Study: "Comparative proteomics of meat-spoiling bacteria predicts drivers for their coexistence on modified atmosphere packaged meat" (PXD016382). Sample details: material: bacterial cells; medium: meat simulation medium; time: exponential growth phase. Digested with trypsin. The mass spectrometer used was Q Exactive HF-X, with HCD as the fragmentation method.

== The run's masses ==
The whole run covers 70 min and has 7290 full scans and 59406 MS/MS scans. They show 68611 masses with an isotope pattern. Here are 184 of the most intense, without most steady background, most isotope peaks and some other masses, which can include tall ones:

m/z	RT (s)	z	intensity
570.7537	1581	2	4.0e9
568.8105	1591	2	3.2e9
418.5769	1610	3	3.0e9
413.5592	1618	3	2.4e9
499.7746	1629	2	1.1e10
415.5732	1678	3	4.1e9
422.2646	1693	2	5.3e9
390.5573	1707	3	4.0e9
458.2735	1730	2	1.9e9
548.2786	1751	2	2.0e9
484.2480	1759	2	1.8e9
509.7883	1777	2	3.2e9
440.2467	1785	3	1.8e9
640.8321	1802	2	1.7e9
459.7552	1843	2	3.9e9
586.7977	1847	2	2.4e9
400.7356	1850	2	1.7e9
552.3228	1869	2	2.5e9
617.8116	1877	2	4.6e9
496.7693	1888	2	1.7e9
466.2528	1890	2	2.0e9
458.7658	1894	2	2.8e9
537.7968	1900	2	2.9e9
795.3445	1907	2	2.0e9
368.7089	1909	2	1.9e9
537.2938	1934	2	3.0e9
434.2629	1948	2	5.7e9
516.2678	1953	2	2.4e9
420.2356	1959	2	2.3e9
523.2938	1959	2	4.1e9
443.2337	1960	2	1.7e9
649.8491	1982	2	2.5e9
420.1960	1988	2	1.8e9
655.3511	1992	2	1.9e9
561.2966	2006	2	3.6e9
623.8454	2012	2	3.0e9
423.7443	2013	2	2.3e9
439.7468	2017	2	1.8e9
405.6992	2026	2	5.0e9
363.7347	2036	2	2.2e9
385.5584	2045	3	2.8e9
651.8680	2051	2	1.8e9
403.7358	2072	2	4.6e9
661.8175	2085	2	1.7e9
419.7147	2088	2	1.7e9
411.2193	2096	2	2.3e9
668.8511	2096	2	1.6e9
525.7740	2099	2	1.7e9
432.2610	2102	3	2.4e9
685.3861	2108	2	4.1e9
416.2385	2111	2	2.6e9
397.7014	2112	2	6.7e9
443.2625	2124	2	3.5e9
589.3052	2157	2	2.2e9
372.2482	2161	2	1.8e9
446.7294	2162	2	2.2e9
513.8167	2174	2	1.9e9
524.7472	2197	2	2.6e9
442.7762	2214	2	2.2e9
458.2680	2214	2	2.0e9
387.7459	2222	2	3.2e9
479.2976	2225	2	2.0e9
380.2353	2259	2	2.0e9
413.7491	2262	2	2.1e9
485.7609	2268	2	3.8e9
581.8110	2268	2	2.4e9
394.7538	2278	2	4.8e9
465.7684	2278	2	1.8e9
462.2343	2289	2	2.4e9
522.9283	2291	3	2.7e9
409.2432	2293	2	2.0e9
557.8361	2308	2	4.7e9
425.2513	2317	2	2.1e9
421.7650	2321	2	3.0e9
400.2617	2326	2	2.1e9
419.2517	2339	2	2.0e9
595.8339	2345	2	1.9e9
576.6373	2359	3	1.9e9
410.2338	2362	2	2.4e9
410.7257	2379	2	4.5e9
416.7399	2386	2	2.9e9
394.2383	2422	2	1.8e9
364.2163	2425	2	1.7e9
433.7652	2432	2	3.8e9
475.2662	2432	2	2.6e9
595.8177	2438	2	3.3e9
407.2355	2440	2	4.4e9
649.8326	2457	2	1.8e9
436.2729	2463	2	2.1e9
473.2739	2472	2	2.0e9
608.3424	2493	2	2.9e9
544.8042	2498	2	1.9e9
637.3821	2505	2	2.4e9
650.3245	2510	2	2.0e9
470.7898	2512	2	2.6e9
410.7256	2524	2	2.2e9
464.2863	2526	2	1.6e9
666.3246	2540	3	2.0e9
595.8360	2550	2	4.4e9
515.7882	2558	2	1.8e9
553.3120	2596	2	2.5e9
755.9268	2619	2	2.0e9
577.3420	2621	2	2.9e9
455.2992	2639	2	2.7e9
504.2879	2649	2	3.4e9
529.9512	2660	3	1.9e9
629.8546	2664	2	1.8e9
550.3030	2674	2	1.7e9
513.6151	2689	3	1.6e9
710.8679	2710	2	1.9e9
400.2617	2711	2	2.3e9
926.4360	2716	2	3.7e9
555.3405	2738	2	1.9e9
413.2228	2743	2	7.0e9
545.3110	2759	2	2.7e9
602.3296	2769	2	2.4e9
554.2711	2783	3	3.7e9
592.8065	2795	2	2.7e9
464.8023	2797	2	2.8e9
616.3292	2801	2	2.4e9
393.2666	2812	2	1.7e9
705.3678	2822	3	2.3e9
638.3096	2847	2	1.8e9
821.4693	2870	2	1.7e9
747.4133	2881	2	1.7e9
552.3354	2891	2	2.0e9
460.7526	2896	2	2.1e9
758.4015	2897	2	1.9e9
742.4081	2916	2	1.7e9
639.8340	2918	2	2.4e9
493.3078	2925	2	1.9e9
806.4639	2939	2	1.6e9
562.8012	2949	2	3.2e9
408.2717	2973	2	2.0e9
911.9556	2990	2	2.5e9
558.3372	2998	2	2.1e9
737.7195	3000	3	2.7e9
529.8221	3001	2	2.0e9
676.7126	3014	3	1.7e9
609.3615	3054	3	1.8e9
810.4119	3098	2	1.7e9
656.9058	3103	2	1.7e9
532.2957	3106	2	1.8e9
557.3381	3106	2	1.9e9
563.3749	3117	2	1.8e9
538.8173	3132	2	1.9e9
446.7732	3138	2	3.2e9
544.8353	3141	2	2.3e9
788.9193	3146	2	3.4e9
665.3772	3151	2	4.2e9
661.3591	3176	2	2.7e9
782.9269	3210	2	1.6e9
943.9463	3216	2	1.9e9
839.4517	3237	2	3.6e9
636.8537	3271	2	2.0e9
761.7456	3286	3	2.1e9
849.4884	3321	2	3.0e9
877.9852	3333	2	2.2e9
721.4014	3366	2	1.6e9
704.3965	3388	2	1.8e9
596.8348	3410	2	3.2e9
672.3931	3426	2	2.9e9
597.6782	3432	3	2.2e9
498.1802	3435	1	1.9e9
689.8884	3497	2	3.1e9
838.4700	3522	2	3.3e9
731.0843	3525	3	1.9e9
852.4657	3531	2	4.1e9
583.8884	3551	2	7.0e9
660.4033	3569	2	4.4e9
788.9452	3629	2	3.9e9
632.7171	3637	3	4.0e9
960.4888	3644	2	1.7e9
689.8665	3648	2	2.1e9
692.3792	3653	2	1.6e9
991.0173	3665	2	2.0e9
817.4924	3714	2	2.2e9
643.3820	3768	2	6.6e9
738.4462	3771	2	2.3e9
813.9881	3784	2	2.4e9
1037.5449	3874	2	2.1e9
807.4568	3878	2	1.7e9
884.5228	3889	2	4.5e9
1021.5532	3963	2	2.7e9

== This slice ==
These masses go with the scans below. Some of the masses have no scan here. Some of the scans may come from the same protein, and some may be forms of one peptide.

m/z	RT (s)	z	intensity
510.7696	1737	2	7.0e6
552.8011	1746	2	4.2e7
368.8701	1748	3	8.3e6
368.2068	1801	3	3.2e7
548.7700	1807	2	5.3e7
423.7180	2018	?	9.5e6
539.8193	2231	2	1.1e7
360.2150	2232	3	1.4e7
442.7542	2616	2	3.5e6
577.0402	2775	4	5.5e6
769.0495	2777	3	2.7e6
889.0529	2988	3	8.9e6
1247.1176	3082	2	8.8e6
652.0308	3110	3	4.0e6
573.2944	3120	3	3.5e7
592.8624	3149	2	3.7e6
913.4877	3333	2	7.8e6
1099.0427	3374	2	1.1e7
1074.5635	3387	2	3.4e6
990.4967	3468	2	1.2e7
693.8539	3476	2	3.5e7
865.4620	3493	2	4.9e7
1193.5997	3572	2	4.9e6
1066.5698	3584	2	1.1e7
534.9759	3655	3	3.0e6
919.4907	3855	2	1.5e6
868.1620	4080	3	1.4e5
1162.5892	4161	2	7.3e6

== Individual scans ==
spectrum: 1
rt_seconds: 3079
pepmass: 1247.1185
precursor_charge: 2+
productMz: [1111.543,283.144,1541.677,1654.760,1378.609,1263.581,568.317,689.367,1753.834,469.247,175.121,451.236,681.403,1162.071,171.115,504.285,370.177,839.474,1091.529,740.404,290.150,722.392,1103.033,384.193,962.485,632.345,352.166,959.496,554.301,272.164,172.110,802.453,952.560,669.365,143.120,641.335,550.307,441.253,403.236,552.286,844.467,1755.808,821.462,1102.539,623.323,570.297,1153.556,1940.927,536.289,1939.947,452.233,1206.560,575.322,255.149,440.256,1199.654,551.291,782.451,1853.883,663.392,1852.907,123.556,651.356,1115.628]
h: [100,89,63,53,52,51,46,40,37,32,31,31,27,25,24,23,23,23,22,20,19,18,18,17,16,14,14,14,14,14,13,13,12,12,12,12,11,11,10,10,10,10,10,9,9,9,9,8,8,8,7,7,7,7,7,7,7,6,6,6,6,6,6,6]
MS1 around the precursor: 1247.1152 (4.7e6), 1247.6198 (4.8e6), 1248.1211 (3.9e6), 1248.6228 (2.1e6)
Explained peaks: 143.120 [a2], 171.115 [b2], 175.121 [y1], 272.164 [b3], 283.144 [internal PGQ], 290.150 [y2], 370.177 [internal PGQS], 384.193 [internal TPGQ], 403.236 [y3], 469.247 [internal PGQSV], 504.285 [y4], 536.289 [b6-H2O], 554.301 [b6], 568.317 [internal PGQSVV], 575.322 [y5], 623.323 [b7-H2O], 632.345 [y6], 641.335 [b7], 689.367 [y7], 722.392 [b8-H2O], 740.404 [b8], 802.453 [y8], 821.462 [b9-H2O], 839.474 [b9], 952.560 [b10], 962.485 [y9], 1091.529 [y10], 1102.539 [y21-H2O++], 1103.033 [y21-NH3++], 1111.543 [y21++], 1115.628 [b11], 1153.556 [y22-NH3++], 1162.071 [y22++], 1206.560 [y11], 1263.581 [y12], 1378.609 [y13], 1541.677 [y14], 1654.760 [y15], 1753.834 [y16], 1852.907 [y17], 1939.947 [y18]
Peptide: AVTPGQSVVLYDGDEC(+57.02)LGGATIDR
Reliability: 0.99
Alternatives: none
Source protein: tRNA-specific 2-thiouridylase MnmA (mnmA, A0A1D2KJ03)

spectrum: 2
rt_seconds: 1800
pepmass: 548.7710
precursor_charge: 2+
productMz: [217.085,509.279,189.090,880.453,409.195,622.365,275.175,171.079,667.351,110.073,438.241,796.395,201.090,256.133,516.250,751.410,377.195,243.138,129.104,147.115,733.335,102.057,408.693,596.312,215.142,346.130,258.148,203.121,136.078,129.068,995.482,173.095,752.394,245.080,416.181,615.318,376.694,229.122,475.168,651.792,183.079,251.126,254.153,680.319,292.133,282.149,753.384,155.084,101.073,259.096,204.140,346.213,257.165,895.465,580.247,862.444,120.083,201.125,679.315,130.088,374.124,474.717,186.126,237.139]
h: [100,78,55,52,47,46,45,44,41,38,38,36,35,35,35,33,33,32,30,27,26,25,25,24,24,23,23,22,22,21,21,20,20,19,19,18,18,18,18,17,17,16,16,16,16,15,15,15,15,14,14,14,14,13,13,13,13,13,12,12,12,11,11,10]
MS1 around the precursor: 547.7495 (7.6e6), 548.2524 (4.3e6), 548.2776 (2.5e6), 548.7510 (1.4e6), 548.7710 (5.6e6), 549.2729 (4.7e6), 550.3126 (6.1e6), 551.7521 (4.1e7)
Explained peaks: 101.073 [Imm-Q], 102.057 [Imm-E], 129.104 [y1-H2O], 130.088 [y1-NH3], 136.078 [Imm-Y], 147.115 [y1], 189.090 [a2], 217.085 [b2], 257.165 [y2-H2O], 258.148 [y2-NH3], 275.175 [y2], 346.130 [b3], 374.124 [internal DEE], 438.241 [y3], 509.279 [y4], 622.365 [y5], 751.410 [y6], 862.444 [y7-H2O], 880.453 [y7], 995.482 [y8]
Peptide: TDEEIAYQK
Reliability: 0.99
Alternatives: none
Source protein: Diaminopimelate epimerase (dapF, A0A1D2LWM3)
Another precursor seems to contribute: EAVEASYAAGK, charge 2, m/z 548.28; its peaks: 201.090 [b2], 346.213 [y4], 596.312 [y6], 667.351 [y7], 796.395 [y8], 895.465 [y9]

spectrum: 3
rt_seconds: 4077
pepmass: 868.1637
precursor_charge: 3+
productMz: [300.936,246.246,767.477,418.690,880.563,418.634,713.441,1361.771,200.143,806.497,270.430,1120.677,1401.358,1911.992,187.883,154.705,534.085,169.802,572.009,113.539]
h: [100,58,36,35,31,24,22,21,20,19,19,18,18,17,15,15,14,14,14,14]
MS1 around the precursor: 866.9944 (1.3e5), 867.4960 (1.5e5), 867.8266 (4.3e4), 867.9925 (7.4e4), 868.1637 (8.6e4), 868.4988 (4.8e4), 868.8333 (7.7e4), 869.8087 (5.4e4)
Explained peaks: no assignments
Peptide: not identified

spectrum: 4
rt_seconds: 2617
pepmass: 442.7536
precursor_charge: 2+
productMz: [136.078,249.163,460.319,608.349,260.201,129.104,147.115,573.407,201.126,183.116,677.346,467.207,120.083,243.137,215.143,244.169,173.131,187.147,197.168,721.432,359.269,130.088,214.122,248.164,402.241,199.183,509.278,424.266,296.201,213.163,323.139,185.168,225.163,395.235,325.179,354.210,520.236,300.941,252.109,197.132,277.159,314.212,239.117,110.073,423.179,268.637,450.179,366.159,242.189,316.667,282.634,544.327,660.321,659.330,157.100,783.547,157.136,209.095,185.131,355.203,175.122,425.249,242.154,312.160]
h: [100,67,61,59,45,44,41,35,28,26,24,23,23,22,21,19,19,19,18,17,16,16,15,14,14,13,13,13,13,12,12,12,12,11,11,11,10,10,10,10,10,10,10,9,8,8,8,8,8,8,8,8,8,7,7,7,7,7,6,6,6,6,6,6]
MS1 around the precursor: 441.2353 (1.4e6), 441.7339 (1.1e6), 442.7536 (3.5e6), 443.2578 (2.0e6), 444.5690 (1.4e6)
Explained peaks: 120.083 [Imm-F], 129.104 [y1-H2O], 130.088 [y1-NH3], 136.078 [Imm-Y], 147.115 [y1], 248.164 [y2], 249.163 [a2], 277.159 [b2], 395.235 [y3], 509.278 [y4], 608.349 [y5], 721.432 [y6]
Peptide: YIVNFTK
Reliability: 0.99
Alternatives: none
Source protein: Putative transcriptional regulator (BTBSAS_20120, A0A2X0R2D9)

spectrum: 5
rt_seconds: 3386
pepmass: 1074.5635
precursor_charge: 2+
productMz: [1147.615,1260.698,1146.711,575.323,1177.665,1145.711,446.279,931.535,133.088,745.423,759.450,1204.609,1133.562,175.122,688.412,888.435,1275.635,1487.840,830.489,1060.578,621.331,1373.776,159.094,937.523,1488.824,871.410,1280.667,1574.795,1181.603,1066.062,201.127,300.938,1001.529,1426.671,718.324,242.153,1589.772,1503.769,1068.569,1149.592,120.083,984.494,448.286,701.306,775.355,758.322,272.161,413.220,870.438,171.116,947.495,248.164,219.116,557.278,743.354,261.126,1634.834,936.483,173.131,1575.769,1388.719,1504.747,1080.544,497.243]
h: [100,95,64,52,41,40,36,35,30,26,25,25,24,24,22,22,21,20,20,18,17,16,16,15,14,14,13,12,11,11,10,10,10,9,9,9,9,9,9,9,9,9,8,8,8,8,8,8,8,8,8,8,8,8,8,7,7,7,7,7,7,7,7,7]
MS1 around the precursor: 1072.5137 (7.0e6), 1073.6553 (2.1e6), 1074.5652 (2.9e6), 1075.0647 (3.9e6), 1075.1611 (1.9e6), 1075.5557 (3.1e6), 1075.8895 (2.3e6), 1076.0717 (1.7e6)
Explained peaks: 171.116 [b2], 173.131 [internal IS-CO], 175.122 [y1], 201.127 [internal IS], 242.153 [b3], 413.220 [b5], 446.279 [y4], 497.243 [b6-NH3], 575.323 [y5], 688.412 [y6], 758.322 [b8-NH3], 759.450 [y7], 775.355 [b8], 830.489 [y8], 870.438 [b9-H2O], 871.410 [b9-NH3], 888.435 [b9], 931.535 [y9], 937.523 [b10-CH4SO], 984.494 [b10-NH3], 1001.529 [b10], 1060.578 [y10], 1066.062 [p-NH3++], 1147.615 [y11], 1260.698 [y12], 1373.776 [y13], 1487.840 [y14]
Peptide: VAAGNTM(+15.99)NIISETAAIEGTIR
Reliability: 0.99
Alternatives: none
Source protein: N-acetyldiaminopimelate deacetylase (CNY62_08965, A0A1D2LED5)

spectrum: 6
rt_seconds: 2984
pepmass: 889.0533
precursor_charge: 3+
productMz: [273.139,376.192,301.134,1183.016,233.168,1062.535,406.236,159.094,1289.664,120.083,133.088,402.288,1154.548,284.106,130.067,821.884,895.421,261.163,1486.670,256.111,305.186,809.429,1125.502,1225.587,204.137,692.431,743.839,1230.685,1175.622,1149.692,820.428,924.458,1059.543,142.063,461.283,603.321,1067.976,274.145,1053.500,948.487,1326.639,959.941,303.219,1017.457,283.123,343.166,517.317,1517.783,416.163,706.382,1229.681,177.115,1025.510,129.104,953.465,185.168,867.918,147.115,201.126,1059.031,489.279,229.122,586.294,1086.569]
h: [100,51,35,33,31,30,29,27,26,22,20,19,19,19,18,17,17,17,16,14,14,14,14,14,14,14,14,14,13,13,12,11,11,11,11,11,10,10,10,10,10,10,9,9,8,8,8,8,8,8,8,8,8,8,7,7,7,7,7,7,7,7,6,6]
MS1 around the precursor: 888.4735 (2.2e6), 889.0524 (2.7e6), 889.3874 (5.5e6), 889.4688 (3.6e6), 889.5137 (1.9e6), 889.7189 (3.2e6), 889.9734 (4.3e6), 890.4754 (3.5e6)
Explained peaks: 120.083 [Imm-F], 129.104 [y1-H2O], 147.115 [y1], 159.094 [Imm-W], 273.139 [a2], 274.145 [internal TAT], 283.123 [b2-H2O], 284.106 [b2-NH3], 301.134 [b2], 303.219 [y2], 402.288 [y3], 416.163 [b3], 517.317 [y4], 743.839 [y12++], 809.429 [y6], 821.884 [y14++], 895.421 [y15++], 924.458 [y7], 959.941 [y16++], 1017.457 [y17++], 1053.500 [y8], 1067.976 [y18++], 1125.502 [y19++], 1154.548 [y9], 1183.016 [y20++], 1225.587 [y10], 1326.639 [y11], 1486.670 [y12]
Peptide: NWDDTDEFGVC(+57.02)TATEDYEDVRK
Reliability: 0.99
Alternatives: none
Source protein: tRNA-specific 2-thiouridylase MnmA (mnmA, A0A1D2KJ03)
Another precursor seems to contribute: FIDINLNQNSNVTTGK, charge 2, m/z 889.47; its peaks: 204.137 [y2], 261.163 [b2], 305.186 [y3], 376.192 [b3], 406.236 [y4], 489.279 [b4], 603.321 [b5], 706.382 [y7], 820.428 [y8], 948.487 [y9], 1062.535 [y10], 1175.622 [y11], 1289.664 [y12], 1517.783 [y14]

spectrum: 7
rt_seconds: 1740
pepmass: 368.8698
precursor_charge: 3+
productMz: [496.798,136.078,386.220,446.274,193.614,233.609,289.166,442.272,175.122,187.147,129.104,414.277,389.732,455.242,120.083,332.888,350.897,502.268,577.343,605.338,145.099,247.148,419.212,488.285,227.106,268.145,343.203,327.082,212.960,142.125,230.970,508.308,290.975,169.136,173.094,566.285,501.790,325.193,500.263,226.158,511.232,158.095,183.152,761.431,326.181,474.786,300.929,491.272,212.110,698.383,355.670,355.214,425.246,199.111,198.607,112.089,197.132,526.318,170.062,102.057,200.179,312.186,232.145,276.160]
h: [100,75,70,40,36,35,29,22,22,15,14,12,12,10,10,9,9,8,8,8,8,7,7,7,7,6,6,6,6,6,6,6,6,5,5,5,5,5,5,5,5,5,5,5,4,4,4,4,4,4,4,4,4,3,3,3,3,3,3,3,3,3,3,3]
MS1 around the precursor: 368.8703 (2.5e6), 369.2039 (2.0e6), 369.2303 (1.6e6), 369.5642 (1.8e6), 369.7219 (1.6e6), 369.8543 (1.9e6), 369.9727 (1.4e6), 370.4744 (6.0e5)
Explained peaks: 112.089 [Imm-R-NH3], 136.078 [Imm-Y], 158.095 [y1-NH3], 175.122 [y1], 193.614 [y4++], 200.179 [a2], 232.145 [y2], 289.166 [y3], 325.193 [b3-H2O], 343.203 [b3], 386.220 [y4], 414.277 [a4], 425.246 [b4-NH3], 442.272 [b4], 500.263 [y5], 577.343 [a5], 605.338 [b5]
Peptide: KVDVYNPGGR
Reliability: 0.99
Alternatives: none
Source protein: Diaminopimelate epimerase (dapF, A0A1D2LWM3)

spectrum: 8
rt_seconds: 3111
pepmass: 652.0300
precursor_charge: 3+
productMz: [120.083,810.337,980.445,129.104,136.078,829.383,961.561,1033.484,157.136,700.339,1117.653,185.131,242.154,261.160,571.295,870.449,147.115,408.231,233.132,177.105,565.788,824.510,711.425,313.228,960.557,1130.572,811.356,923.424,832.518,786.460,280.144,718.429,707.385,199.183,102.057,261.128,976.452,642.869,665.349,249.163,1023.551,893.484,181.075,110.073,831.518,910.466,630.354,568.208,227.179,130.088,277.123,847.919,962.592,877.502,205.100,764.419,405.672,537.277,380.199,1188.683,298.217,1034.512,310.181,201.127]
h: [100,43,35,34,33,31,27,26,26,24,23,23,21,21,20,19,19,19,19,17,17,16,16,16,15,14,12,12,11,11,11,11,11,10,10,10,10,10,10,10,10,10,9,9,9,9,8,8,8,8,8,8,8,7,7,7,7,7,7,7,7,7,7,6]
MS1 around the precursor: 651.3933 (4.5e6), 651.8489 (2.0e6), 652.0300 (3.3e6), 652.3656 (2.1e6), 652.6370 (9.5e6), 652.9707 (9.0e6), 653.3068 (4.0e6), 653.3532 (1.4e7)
Explained peaks: 102.057 [Imm-E], 120.083 [Imm-F], 129.104 [y1-H2O], 130.088 [y1-NH3], 136.078 [Imm-Y], 147.115 [y1], 537.277 [y4], 565.788 [y9++], 707.385 [y6], 711.425 [b7], 824.510 [b8], 870.449 [y7], 1130.572 [y9]
Peptide: KVANQIGIPYYAVNFEK
Reliability: 0.90
Alternatives: none
Source protein: tRNA-specific 2-thiouridylase MnmA (mnmA, A0A1D2KJ03)
Another precursor seems to contribute: LEHAEDDLGFEEYFNK, charge 3, m/z 652.64; its peaks: 261.160 [y2], 380.199 [b3], 408.231 [y3], 571.295 [y4], 700.339 [y5], 810.337 [b7], 829.383 [y6], 923.424 [b8], 976.452 [y7], 980.445 [b9], 1033.484 [y8]

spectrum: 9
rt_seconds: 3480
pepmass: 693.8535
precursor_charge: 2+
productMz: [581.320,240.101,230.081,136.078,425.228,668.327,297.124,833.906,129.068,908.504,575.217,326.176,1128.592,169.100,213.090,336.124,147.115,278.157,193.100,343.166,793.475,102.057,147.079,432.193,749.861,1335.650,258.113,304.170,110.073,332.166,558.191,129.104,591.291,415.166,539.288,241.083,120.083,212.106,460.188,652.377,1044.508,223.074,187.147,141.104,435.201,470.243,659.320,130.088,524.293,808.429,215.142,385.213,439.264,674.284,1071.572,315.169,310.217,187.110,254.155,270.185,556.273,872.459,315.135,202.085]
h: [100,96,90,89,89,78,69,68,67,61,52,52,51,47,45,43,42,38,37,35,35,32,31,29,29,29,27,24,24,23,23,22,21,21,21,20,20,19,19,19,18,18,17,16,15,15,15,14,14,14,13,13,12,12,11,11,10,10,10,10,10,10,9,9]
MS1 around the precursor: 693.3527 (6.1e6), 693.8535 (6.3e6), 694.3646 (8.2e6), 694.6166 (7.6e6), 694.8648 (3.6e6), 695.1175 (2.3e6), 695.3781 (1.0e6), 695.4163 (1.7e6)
Explained peaks: 102.057 [a1], 120.083 [Imm-F], 129.104 [y1-H2O], 130.088 [y1-NH3], 136.078 [Imm-Y], 147.115 [y1], 240.101 [b2-H2O], 241.083 [b2-NH3], 258.113 [b2], 270.185 [internal VIG], 278.157 [y2], 297.124 [b3-H2O], 304.170 [internal GVF], 315.135 [b3], 336.124 [internal GYD], 385.213 [internal DVIG], 425.228 [y3], 460.188 [b4-H2O], 524.293 [y4], 575.217 [b5-H2O], 581.320 [y5], 674.284 [b6-H2O], 793.475 [y7], 908.504 [y8], 1071.572 [y9], 1128.592 [y10]
Peptide: EQGYDVIGVFMK picked at isotope +1
Reliability: 0.99
Alternatives: none
Source protein: tRNA-specific 2-thiouridylase MnmA (mnmA, A0A1D2KJ03)

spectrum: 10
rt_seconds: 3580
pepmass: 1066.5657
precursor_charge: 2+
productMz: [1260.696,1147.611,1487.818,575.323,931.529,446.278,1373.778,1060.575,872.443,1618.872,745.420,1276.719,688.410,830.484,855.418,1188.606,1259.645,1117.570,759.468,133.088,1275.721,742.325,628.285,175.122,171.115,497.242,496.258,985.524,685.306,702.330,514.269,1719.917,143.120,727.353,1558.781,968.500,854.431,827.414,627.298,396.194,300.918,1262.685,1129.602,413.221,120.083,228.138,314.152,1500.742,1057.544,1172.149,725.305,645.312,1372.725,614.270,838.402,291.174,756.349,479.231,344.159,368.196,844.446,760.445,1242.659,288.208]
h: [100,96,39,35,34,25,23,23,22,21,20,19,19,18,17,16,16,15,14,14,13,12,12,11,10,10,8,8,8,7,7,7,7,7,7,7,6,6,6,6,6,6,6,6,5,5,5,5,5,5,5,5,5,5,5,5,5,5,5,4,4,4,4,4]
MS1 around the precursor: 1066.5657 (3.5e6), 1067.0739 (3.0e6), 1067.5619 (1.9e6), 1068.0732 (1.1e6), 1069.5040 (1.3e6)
Against scan 5, this peptide measures about 16.00 Da lighter. The peaks in common include that scan's y6, y8, y9, y10, y11, y12, y13 and y14. Moved by the same mass: that scan's b9 to 872.443, b10 to 985.524.
Explained peaks: 143.120 [a2], 171.115 [b2], 175.122 [y1], 228.138 [internal NI], 288.208 [y2], 314.152 [internal AAGN], 344.159 [internal AGNT], 396.194 [b5-NH3], 413.221 [b5], 446.278 [y4], 496.258 [b6-H2O], 497.242 [b6-NH3], 514.269 [b6], 575.323 [y5], 627.298 [b7-H2O], 628.285 [b7-NH3], 645.312 [b7], 688.410 [y6], 742.325 [b8-NH3], 830.484 [y8], 844.446 [a9], 854.431 [b9-H2O], 855.418 [b9-NH3], 872.443 [b9], 931.529 [y9], 968.500 [b10-NH3], 985.524 [b10], 1060.575 [y10], 1129.602 [y11-H2O], 1147.611 [y11], 1260.696 [y12], 1373.778 [y13], 1487.818 [y14], 1618.872 [y15], 1719.917 [y16]
Peptide: VAAGNTMNIISETAAIEGTIR
Reliability: 0.99
Alternatives: none
Source protein: N-acetyldiaminopimelate deacetylase (CNY62_08965, A0A1D2LED5)

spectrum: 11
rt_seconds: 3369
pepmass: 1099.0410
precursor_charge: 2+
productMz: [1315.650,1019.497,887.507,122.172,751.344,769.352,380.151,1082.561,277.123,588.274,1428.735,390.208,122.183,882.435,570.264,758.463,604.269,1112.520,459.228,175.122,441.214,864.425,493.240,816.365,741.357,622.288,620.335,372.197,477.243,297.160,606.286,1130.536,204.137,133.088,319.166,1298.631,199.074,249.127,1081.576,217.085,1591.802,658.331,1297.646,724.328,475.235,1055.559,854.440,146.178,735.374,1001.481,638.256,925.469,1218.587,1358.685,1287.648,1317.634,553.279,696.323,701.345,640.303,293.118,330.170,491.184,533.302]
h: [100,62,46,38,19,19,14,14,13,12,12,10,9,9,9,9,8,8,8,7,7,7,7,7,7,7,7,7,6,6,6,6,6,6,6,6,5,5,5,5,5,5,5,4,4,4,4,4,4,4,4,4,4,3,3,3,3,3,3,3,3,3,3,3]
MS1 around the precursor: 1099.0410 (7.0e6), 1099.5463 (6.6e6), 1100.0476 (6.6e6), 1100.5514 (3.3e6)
Explained peaks: 199.074 [internal SE-H2O], 204.137 [y2], 217.085 [internal SE], 249.127 [a2], 277.123 [b2], 293.118 [internal EY], 297.160 [internal PAQ], 319.166 [y3], 330.170 [internal LSE], 372.197 [b3-H2O], 380.151 [internal SEY], 390.208 [b3], 459.228 [b4-H2O], 477.243 [b4], 493.240 [internal LSEY], 533.302 [y5], 588.274 [b5-H2O], 606.286 [b5], 620.335 [y6], 658.331 [y13++], 741.357 [a6], 751.344 [b6-H2O], 769.352 [b6], 854.440 [a7], 864.425 [b7-H2O], 882.435 [b7], 1001.481 [y10-H2O], 1019.497 [y10], 1130.536 [y11-NH3], 1218.587 [y12], 1297.646 [y13-H2O], 1298.631 [y13-NH3], 1315.650 [y13], 1428.735 [y14], 1591.802 [y15]
Peptide: EFLSEYLPAQPGNMSTLDGK
Reliability: 0.99
Alternatives: none
Source protein: tRNA-specific 2-thiouridylase MnmA (mnmA, A0A1D2KJ03)

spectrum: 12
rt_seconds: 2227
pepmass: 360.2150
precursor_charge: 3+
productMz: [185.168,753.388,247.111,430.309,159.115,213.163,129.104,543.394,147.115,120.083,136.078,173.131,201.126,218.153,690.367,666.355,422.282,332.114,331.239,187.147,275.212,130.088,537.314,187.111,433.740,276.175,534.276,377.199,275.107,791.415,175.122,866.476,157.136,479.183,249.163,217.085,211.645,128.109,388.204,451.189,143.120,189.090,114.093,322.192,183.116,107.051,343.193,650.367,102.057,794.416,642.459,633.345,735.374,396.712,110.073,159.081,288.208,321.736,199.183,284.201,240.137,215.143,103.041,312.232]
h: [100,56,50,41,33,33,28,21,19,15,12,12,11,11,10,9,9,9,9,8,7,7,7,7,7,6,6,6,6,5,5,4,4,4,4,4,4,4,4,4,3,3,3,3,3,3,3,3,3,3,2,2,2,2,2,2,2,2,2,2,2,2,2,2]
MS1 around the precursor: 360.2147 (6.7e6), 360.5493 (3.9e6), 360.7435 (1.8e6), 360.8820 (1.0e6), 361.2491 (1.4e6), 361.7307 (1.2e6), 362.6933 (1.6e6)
Explained peaks: 102.057 [Imm-E], 120.083 [Imm-F], 129.104 [y1-H2O], 130.088 [y1-NH3], 147.115 [y1], 173.131 [internal IS-CO], 183.116 [internal IS-H2O], 185.168 [a2], 189.090 [internal SE-CO], 201.126 [internal IS], 211.645 [y3++], 213.163 [b2], 217.085 [internal SE], 275.212 [y2], 276.175 [internal FK], 332.114 [internal SED], 377.199 [y6++], 422.282 [y3], 433.740 [y7++], 479.183 [internal SEDF], 537.314 [y4], 666.355 [y5], 735.374 [y6-H2O], 753.388 [y6], 866.476 [y7]
Peptide: IVISEDFKK
Reliability: 0.99
Alternatives: none
Source protein: Diaminopimelate epimerase (dapF, A0A1D2LWM3)

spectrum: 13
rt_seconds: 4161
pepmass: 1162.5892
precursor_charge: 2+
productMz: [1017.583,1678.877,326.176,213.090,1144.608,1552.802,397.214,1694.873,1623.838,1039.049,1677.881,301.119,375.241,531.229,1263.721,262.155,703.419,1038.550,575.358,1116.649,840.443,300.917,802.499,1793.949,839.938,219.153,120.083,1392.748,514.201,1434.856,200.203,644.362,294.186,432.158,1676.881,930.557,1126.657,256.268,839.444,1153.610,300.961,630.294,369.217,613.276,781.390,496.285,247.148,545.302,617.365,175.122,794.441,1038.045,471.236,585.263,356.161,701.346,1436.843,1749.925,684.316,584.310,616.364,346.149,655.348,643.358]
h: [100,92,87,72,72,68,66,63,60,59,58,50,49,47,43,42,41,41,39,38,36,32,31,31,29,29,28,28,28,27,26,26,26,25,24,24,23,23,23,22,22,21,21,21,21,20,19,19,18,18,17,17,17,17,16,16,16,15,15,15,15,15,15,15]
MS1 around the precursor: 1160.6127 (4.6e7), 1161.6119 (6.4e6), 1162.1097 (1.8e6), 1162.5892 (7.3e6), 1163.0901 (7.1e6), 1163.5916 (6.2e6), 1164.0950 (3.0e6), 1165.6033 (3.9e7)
Explained peaks: 120.083 [Imm-F], 175.122 [y1], 262.155 [y2], 301.119 [b3], 346.149 [internal DMV], 375.241 [y3], 432.158 [b4], 514.201 [b5-NH3], 531.229 [b5], 575.358 [y5], 613.276 [b6-NH3], 630.294 [b6], 684.316 [b7-NH3], 701.346 [b7], 703.419 [y6], 802.499 [y7], 930.557 [y8], 1017.583 [y9], 1116.649 [y10], 1263.721 [y11], 1552.802 [y13], 1623.838 [y14], 1676.881 [y15-H2O], 1694.873 [y15], 1793.949 [y16]
Peptide: ANDMVVAAC(+57.02)EFVSQVQSIISR
Reliability: 0.99
Alternatives: none
Source protein: N-acetyldiaminopimelate deacetylase (CNY62_08965, A0A1D2LED5)

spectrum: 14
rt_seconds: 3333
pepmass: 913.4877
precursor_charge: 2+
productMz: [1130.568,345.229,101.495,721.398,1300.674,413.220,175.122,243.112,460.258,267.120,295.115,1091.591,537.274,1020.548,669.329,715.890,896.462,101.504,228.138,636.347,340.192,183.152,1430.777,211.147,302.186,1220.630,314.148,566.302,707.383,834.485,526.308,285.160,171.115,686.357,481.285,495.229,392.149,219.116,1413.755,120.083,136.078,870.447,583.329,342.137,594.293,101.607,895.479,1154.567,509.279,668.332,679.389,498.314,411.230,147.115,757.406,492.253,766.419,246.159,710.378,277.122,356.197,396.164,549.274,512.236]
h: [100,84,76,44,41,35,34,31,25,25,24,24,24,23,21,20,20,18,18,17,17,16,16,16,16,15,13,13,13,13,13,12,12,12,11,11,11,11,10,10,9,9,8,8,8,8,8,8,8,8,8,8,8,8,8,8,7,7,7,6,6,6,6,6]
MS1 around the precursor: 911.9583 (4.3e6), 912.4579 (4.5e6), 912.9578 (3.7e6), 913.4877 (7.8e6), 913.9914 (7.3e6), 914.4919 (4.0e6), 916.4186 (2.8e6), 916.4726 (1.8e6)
Against scan 8, this peptide measures about 128.11 Da lighter. Shared peaks include that scan's y1, y4, y6, y7 and y9. Moved by the same mass: that scan's b7 to 583.329 (b6 here).
Explained peaks: 120.083 [Imm-F], 136.078 [Imm-Y], 147.115 [y1], 171.115 [b2], 285.160 [b3], 314.148 [internal ANQ], 356.197 [internal NQI], 413.220 [b4], 495.229 [internal PYYA], 498.314 [a5], 509.279 [b5-NH3], 526.308 [b5], 537.274 [y4], 566.302 [b6-NH3], 583.329 [b6], 636.347 [y5], 679.389 [b7-NH3], 707.383 [y6], 870.447 [y7], 1130.568 [y9], 1300.674 [y11], 1413.755 [y12]
Peptide: VANQIGIPYYAVNFEK
Reliability: 0.99
Alternatives: none
Source protein: tRNA-specific 2-thiouridylase MnmA (mnmA, A0A1D2KJ03)

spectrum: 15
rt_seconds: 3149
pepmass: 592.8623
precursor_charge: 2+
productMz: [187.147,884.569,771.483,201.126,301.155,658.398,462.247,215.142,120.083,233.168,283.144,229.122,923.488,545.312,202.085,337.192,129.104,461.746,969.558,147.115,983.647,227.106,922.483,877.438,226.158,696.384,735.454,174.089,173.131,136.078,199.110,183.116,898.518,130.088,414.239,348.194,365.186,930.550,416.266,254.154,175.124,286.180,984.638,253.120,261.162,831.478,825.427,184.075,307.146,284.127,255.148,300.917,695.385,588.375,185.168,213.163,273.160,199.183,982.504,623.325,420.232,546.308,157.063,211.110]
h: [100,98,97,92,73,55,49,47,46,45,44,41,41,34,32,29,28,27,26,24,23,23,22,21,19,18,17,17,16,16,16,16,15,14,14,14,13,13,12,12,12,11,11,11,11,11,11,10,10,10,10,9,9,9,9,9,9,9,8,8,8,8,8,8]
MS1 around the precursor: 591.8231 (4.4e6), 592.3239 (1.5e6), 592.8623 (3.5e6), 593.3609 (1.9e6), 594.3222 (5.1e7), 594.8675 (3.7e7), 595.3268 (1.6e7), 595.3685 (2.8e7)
Explained peaks: 174.089 [a2], 175.124 [y1], 184.075 [b2-H2O], 202.085 [b2], 273.160 [a3], 283.144 [b3-H2O], 284.127 [b3-NH3], 301.155 [b3], 414.239 [b4], 416.266 [y3], 545.312 [y4], 658.398 [y5], 771.483 [y6], 884.569 [y7], 983.647 [y8]
Peptide: NSVILLEQIR
Reliability: 0.99
Alternatives: none
Source protein: mRNA interferase (ndoA, A0A1D2LP07)

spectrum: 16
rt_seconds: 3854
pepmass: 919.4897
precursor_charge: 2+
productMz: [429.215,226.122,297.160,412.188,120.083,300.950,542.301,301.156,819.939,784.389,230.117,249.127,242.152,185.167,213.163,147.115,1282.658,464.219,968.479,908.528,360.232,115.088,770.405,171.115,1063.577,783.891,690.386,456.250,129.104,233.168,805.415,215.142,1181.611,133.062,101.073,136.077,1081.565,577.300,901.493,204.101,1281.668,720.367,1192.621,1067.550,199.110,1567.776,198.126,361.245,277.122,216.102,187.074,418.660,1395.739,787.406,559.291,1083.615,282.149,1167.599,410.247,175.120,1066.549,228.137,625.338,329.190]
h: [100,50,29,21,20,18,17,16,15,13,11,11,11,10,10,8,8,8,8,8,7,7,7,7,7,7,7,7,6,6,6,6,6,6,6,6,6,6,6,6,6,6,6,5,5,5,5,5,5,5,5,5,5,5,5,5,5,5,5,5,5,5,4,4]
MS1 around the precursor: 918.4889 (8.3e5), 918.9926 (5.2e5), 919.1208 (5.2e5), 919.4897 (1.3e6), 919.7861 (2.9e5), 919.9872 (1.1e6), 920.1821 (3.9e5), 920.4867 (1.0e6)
Explained peaks: 101.073 [Imm-Q], 133.062 [y1], 136.077 [Imm-Y], 187.074 [y2-NH3], 204.101 [y2], 230.117 [b2], 297.160 [internal PQA], 301.156 [b3], 410.247 [internal LPQA], 412.188 [y4-NH3], 429.215 [y4], 464.219 [b4], 542.301 [y5], 559.291 [b5-H2O], 577.300 [b5], 690.386 [b6], 787.406 [b7-H2O], 805.415 [b7], 968.479 [b8], 1063.577 [b9-H2O], 1081.565 [b9]
Peptide: TQAYLLDYLSQLPQAN
Reliability: 0.99
Alternatives: none
Source protein: N-acetyldiaminopimelate deacetylase (CNY62_08965, A0A1D2LED5)

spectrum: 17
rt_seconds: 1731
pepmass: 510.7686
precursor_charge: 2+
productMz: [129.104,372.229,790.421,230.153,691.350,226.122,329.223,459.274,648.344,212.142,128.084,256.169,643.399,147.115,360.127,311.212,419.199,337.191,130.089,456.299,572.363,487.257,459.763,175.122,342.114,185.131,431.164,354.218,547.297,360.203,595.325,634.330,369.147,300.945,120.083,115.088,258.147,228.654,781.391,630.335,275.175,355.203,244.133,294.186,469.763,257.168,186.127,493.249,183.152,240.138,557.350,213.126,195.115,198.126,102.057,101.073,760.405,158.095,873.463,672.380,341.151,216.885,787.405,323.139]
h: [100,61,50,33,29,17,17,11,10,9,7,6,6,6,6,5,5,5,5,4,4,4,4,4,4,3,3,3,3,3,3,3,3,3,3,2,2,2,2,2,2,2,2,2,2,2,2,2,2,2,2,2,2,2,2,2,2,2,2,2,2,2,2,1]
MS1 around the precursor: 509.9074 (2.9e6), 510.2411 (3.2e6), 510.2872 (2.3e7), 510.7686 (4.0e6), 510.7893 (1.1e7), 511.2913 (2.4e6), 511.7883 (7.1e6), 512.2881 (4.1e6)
Explained peaks: 102.057 [a1], 158.095 [y1-NH3], 175.122 [y1], 360.127 [b3-H2O], 360.203 [y3], 431.164 [b4-H2O], 459.274 [y4], 572.363 [y5], 643.399 [y6], 873.463 [y8-H2O]
Peptide: ETM(+15.99)AIVNAR
Reliability: 0.99
Alternatives: none
Source protein: N-acetyldiaminopimelate deacetylase (CNY62_08965, A0A1D2LED5)
Another precursor seems to contribute: TKVGFDPQK, charge 2, m/z 510.29; its peaks: 147.115 [y1], 230.153 [b2], 275.175 [y2], 329.223 [b3], 372.229 [y3], 487.257 [y4], 634.330 [y5], 648.344 [b6], 691.350 [y6], 790.421 [y7]

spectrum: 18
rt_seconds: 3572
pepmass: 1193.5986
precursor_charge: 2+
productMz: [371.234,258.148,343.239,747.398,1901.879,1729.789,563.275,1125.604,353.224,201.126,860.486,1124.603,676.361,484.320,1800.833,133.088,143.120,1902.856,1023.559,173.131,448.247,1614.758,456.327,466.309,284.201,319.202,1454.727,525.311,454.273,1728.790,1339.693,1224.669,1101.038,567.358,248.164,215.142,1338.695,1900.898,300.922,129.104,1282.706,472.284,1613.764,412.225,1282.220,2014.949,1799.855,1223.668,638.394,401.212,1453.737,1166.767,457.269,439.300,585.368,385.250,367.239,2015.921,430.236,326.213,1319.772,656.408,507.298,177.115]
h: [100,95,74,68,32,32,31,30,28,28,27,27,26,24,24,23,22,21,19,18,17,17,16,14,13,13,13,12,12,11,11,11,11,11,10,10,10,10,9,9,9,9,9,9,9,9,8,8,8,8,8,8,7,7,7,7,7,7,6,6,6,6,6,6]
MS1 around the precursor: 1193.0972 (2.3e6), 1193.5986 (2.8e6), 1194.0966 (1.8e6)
Explained peaks: 129.104 [y1-H2O], 173.131 [a2], 201.126 [b2], 215.142 [internal IT], 248.164 [y2], 258.148 [b3], 284.201 [internal LGL], 319.202 [y3], 343.239 [a4], 353.224 [b4-H2O], 371.234 [b4], 385.250 [internal GLIT], 430.236 [y4-H2O], 448.247 [y4], 456.327 [a5], 466.309 [b5-H2O], 484.320 [b5], 563.275 [y5], 567.358 [b6-H2O], 585.368 [b6], 676.361 [y6], 747.398 [y7], 1902.856 [y17]
Peptide: SLGLITSDC(+57.02)DDVTYVALDEATK
Reliability: 0.90
Alternatives: none
Source protein: Ethanolamine utilization microcompartment protein EutL (eutL, A0AAW9JWE1, Carnobacterium maltaromaticum)

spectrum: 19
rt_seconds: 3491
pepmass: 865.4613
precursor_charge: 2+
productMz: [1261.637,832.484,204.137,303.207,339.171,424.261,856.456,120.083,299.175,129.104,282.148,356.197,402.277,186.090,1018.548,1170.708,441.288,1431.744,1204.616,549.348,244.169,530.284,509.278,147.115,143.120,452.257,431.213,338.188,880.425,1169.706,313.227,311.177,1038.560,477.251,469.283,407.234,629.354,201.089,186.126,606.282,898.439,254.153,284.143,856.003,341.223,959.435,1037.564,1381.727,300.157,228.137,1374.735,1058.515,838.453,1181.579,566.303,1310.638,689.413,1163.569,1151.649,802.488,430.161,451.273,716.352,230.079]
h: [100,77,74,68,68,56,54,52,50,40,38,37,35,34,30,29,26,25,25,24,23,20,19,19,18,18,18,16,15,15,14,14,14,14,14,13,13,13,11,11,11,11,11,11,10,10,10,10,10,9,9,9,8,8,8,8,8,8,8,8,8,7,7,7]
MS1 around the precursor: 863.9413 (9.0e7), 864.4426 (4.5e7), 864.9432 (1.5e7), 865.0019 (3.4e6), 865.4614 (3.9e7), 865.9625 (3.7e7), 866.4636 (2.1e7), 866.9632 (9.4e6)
Explained peaks: 120.083 [Imm-F], 129.104 [y1-H2O], 147.115 [y1], 186.090 [b2], 186.126 [y2-H2O], 204.137 [y2], 228.137 [internal GLG], 282.148 [b3-NH3], 284.143 [internal PW], 299.175 [b3], 303.207 [y3], 338.188 [b4-H2O], 339.171 [b4-NH3], 341.223 [internal GLGI], 356.197 [b4], 402.277 [y4], 431.213 [internal PWF], 441.288 [a5], 451.273 [b5-H2O], 452.257 [b5-NH3], 469.283 [b5], 509.278 [b6-NH3], 530.284 [internal PWFV], 549.348 [y5], 566.303 [b7-NH3], 629.354 [internal PWFVV], 832.484 [y7], 856.456 [p-H2O++], 880.425 [b10-H2O], 898.439 [b10], 1018.548 [y9], 1163.569 [b12-H2O], 1181.579 [b12], 1204.616 [y11], 1261.637 [y12], 1310.638 [b13-H2O], 1374.735 [y13], 1431.744 [y14]
Peptide: QGLGIGGEGEPWFVVGK
Reliability: 0.99
Alternatives: none
Source protein: tRNA-specific 2-thiouridylase MnmA (mnmA, A0A1D2KJ03)

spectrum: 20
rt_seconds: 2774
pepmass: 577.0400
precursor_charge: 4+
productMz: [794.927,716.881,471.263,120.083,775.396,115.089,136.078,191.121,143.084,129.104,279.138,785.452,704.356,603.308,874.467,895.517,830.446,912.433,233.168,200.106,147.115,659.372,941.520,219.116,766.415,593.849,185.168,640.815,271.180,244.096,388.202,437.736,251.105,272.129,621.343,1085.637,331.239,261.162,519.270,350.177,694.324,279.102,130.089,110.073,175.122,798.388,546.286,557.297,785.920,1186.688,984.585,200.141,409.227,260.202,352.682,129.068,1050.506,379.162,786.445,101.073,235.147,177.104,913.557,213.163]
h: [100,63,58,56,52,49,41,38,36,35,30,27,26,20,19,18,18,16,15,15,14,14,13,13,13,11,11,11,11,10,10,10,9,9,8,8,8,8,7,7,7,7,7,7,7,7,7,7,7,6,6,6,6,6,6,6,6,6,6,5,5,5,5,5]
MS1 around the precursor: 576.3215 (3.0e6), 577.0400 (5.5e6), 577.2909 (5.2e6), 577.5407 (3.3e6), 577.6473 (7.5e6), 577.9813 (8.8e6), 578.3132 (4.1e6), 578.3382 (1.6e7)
Explained peaks: 110.073 [Imm-H], 120.083 [Imm-F], 136.078 [Imm-Y], 175.122 [y1], 191.121 [a2], 219.116 [b2], 244.096 [internal GAD], 352.682 [y6++], 388.202 [y7++], 409.227 [y3], 437.736 [y8++], 519.270 [y9++], 546.286 [y4], 603.308 [y5], 640.815 [y12++], 704.356 [y6], 775.396 [y7], 798.388 [b7], 874.467 [y8], 912.433 [b8]
Peptide: AFLEHAENLGADYVATGHYAR
Reliability: 0.99
Alternatives: none
Source protein: tRNA-specific 2-thiouridylase MnmA (mnmA, A0A1D2KJ03)
Another precursor seems to contribute: AAGVDMTTAKPIEDALK, charge 3, m/z 577.65; its peaks: 143.084 [b2], 147.115 [y1], 200.106 [b3], 260.202 [y2], 331.239 [y3], 785.452 [y7], 984.585 [y9], 1085.637 [y10], 1186.688 [y11]

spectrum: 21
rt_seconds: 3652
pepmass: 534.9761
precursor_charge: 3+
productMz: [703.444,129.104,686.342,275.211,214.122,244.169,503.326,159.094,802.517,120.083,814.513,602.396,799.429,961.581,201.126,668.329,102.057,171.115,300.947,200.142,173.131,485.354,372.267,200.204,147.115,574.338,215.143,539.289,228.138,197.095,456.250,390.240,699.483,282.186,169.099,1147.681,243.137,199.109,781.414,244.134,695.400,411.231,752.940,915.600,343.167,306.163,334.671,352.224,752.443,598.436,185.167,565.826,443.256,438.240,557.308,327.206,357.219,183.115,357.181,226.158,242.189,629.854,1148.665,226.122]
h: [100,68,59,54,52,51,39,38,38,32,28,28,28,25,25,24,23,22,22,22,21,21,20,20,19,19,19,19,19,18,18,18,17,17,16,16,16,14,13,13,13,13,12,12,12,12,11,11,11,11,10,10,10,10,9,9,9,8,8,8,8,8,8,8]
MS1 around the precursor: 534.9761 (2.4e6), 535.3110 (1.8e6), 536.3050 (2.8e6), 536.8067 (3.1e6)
Explained peaks: 102.057 [Imm-E], 120.083 [Imm-F], 129.104 [y1-H2O], 147.115 [y1], 159.094 [Imm-W], 197.095 [b2-NH3], 214.122 [b2], 226.158 [y2-H2O], 244.169 [y2], 327.206 [b3], 357.181 [internal NLE], 372.267 [y3], 438.240 [b4-H2O], 443.256 [internal DTLL], 456.250 [b4], 485.354 [y4], 565.826 [y9-NH3++], 574.338 [y9++], 598.436 [y5], 629.854 [y10-H2O++], 695.400 [y11++], 699.483 [y6], 814.513 [y7], 961.581 [y8], 1147.681 [y9]
Peptide: VNLEWFDTLLKPK
Reliability: 0.99
Alternatives: none
Source protein: Putative transcriptional regulator (BTBSAS_20120, A0A2X0R2D9)

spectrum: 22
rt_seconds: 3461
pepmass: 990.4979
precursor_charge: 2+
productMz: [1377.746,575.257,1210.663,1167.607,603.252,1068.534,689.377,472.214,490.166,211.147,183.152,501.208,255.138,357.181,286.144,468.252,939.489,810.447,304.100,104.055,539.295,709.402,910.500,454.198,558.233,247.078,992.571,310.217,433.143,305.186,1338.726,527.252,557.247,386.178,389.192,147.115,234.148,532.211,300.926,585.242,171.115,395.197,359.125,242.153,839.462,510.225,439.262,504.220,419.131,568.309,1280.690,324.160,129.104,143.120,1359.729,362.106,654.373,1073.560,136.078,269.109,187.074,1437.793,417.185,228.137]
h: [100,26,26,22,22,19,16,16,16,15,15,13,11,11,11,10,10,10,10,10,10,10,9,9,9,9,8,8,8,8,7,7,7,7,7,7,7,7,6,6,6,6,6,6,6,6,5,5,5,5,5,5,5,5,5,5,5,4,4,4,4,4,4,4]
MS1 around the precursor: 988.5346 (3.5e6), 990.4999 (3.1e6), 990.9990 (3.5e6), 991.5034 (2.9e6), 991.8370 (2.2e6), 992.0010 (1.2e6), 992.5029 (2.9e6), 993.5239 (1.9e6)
Explained peaks: 104.055 [Imm-M], 129.104 [y1-H2O], 136.078 [Imm-Y], 143.120 [internal GL-CO], 147.115 [y1], 171.115 [internal GL], 183.152 [internal LP-CO], 187.074 [b2], 211.147 [internal LP], 234.148 [y2], 242.153 [internal GLA], 247.078 [internal DM], 286.144 [internal DGL], 304.100 [internal MDG], 305.186 [y3], 310.217 [internal PIV], 362.106 [internal DMD], 417.185 [internal MDGL], 419.131 [internal DMDG], 433.143 [b4], 439.262 [internal PIVE], 468.252 [y4], 490.166 [b5], 539.295 [y5], 568.309 [internal PIVEE], 575.257 [a6], 585.242 [b6-H2O], 603.252 [b6], 689.377 [y13++], 709.402 [y7], 810.447 [y8], 939.489 [y9], 1068.534 [y10], 1167.607 [y11], 1280.690 [y12], 1359.729 [y13-H2O], 1377.746 [y13]
Peptide: ADMDGLPIVEETGLAYASK
Reliability: 0.99
Alternatives: none
Source protein: N-acetyldiaminopimelate deacetylase (CNY62_08965, A0A1D2LED5)

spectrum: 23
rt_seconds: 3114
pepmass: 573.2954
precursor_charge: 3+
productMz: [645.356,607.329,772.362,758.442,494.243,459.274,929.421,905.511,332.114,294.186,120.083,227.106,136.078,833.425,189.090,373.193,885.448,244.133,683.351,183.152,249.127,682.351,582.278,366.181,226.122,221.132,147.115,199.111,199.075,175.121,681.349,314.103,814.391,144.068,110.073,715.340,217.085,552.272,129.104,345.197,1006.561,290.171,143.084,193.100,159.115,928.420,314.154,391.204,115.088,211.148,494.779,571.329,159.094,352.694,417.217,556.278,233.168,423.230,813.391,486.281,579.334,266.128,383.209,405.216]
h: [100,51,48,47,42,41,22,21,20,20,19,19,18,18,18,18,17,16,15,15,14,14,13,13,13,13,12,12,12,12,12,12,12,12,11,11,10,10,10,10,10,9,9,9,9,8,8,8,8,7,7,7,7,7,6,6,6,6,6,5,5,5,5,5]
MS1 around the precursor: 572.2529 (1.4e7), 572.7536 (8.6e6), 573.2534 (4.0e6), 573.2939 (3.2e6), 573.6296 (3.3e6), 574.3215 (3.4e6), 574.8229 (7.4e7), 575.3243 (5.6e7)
Explained peaks: 110.073 [Imm-H], 120.083 [Imm-F], 129.104 [y1-H2O], 136.078 [Imm-Y], 147.115 [y1], 294.186 [y2], 352.694 [b6++], 366.181 [b3], 405.216 [y3-H2O], 417.217 [b7++], 423.230 [y3], 494.243 [b4], 552.272 [y4], 556.278 [y9++], 579.334 [a5], 607.329 [b5], 715.340 [y5], 772.362 [y6], 833.425 [b7], 885.448 [y7]
Peptide: DLHQIPELGYEEFK
Reliability: 0.99
Alternatives: none
Source protein: N-acetyldiaminopimelate deacetylase (CNY62_08965, A0A1D2LED5)

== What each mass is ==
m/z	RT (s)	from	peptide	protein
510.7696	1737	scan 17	ETM(+15.99)AIVNAR	N-acetyldiaminopimelate deacetylase (A0A1D2LED5)
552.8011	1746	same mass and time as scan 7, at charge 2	KVDVYNPGGR	dapF
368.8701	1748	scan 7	KVDVYNPGGR	dapF
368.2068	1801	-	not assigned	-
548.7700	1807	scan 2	TDEEIAYQK	dapF
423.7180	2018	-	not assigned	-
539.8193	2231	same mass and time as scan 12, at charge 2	IVISEDFKK	dapF
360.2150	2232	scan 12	IVISEDFKK	dapF
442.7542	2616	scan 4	YIVNFTK	Putative transcriptional regulator (A0A2X0R2D9)
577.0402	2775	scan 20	AFLEHAENLGADYVATGHYAR	mnmA
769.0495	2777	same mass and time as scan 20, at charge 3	AFLEHAENLGADYVATGHYAR	mnmA
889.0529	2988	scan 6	NWDDTDEFGVC(+57.02)TATEDYEDVRK	mnmA
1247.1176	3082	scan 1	AVTPGQSVVLYDGDEC(+57.02)LGGATIDR	mnmA
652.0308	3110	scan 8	KVANQIGIPYYAVNFEK	mnmA
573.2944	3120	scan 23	DLHQIPELGYEEFK	N-acetyldiaminopimelate deacetylase (A0A1D2LED5)
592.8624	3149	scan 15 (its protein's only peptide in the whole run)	NSVILLEQIR	ndoA (rests on one peptide)
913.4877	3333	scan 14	VANQIGIPYYAVNFEK	mnmA
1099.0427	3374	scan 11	EFLSEYLPAQPGNMSTLDGK	mnmA
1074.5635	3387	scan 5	VAAGNTM(+15.99)NIISETAAIEGTIR	N-acetyldiaminopimelate deacetylase (A0A1D2LED5)
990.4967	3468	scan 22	ADMDGLPIVEETGLAYASK	N-acetyldiaminopimelate deacetylase (A0A1D2LED5)
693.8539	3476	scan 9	EQGYDVIGVFMK picked at isotope +1	mnmA
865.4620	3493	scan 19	QGLGIGGEGEPWFVVGK	mnmA
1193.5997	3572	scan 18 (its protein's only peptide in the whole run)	SLGLITSDC(+57.02)DDVTYVALDEATK	eutL (rests on one peptide)
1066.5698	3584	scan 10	VAAGNTMNIISETAAIEGTIR	N-acetyldiaminopimelate deacetylase (A0A1D2LED5)
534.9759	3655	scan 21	VNLEWFDTLLKPK	Putative transcriptional regulator (A0A2X0R2D9)
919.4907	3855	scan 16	TQAYLLDYLSQLPQAN	N-acetyldiaminopimelate deacetylase (A0A1D2LED5)
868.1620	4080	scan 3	not assigned	-
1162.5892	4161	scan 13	ANDMVVAAC(+57.02)EFVSQVQSIISR	N-acetyldiaminopimelate deacetylase (A0A1D2LED5)

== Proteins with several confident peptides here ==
- Scans 1, 6, 8, 9, 11, 14, 19 and 20: 8 peptides of tRNA-specific 2-thiouridylase MnmA (mnmA, A0A1D2KJ03). These scans cover residues 30-79, 113-133, 211-230, 247-263 and 337-360 of its 372 residues.
- Scans 2, 7 and 12: 3 peptides of Diaminopimelate epimerase (dapF, A0A1D2LWM3). These scans cover residues 249-258, 286-294 and 303-311 of its 326 residues.
- Scans 4 and 21: 2 peptides of Putative transcriptional regulator (BTBSAS_20120, A0A2X0R2D9). These scans cover residues 32-38 and 158-170 of its 174 residues.
- Scans 5, 10, 13, 16, 17, 22 and 23: 6 peptides of N-acetyldiaminopimelate deacetylase (CNY62_08965, A0A1D2LED5). These scans cover residues 12-41, 68-86, 195-215, 230-250 and 255-263 of its 374 residues.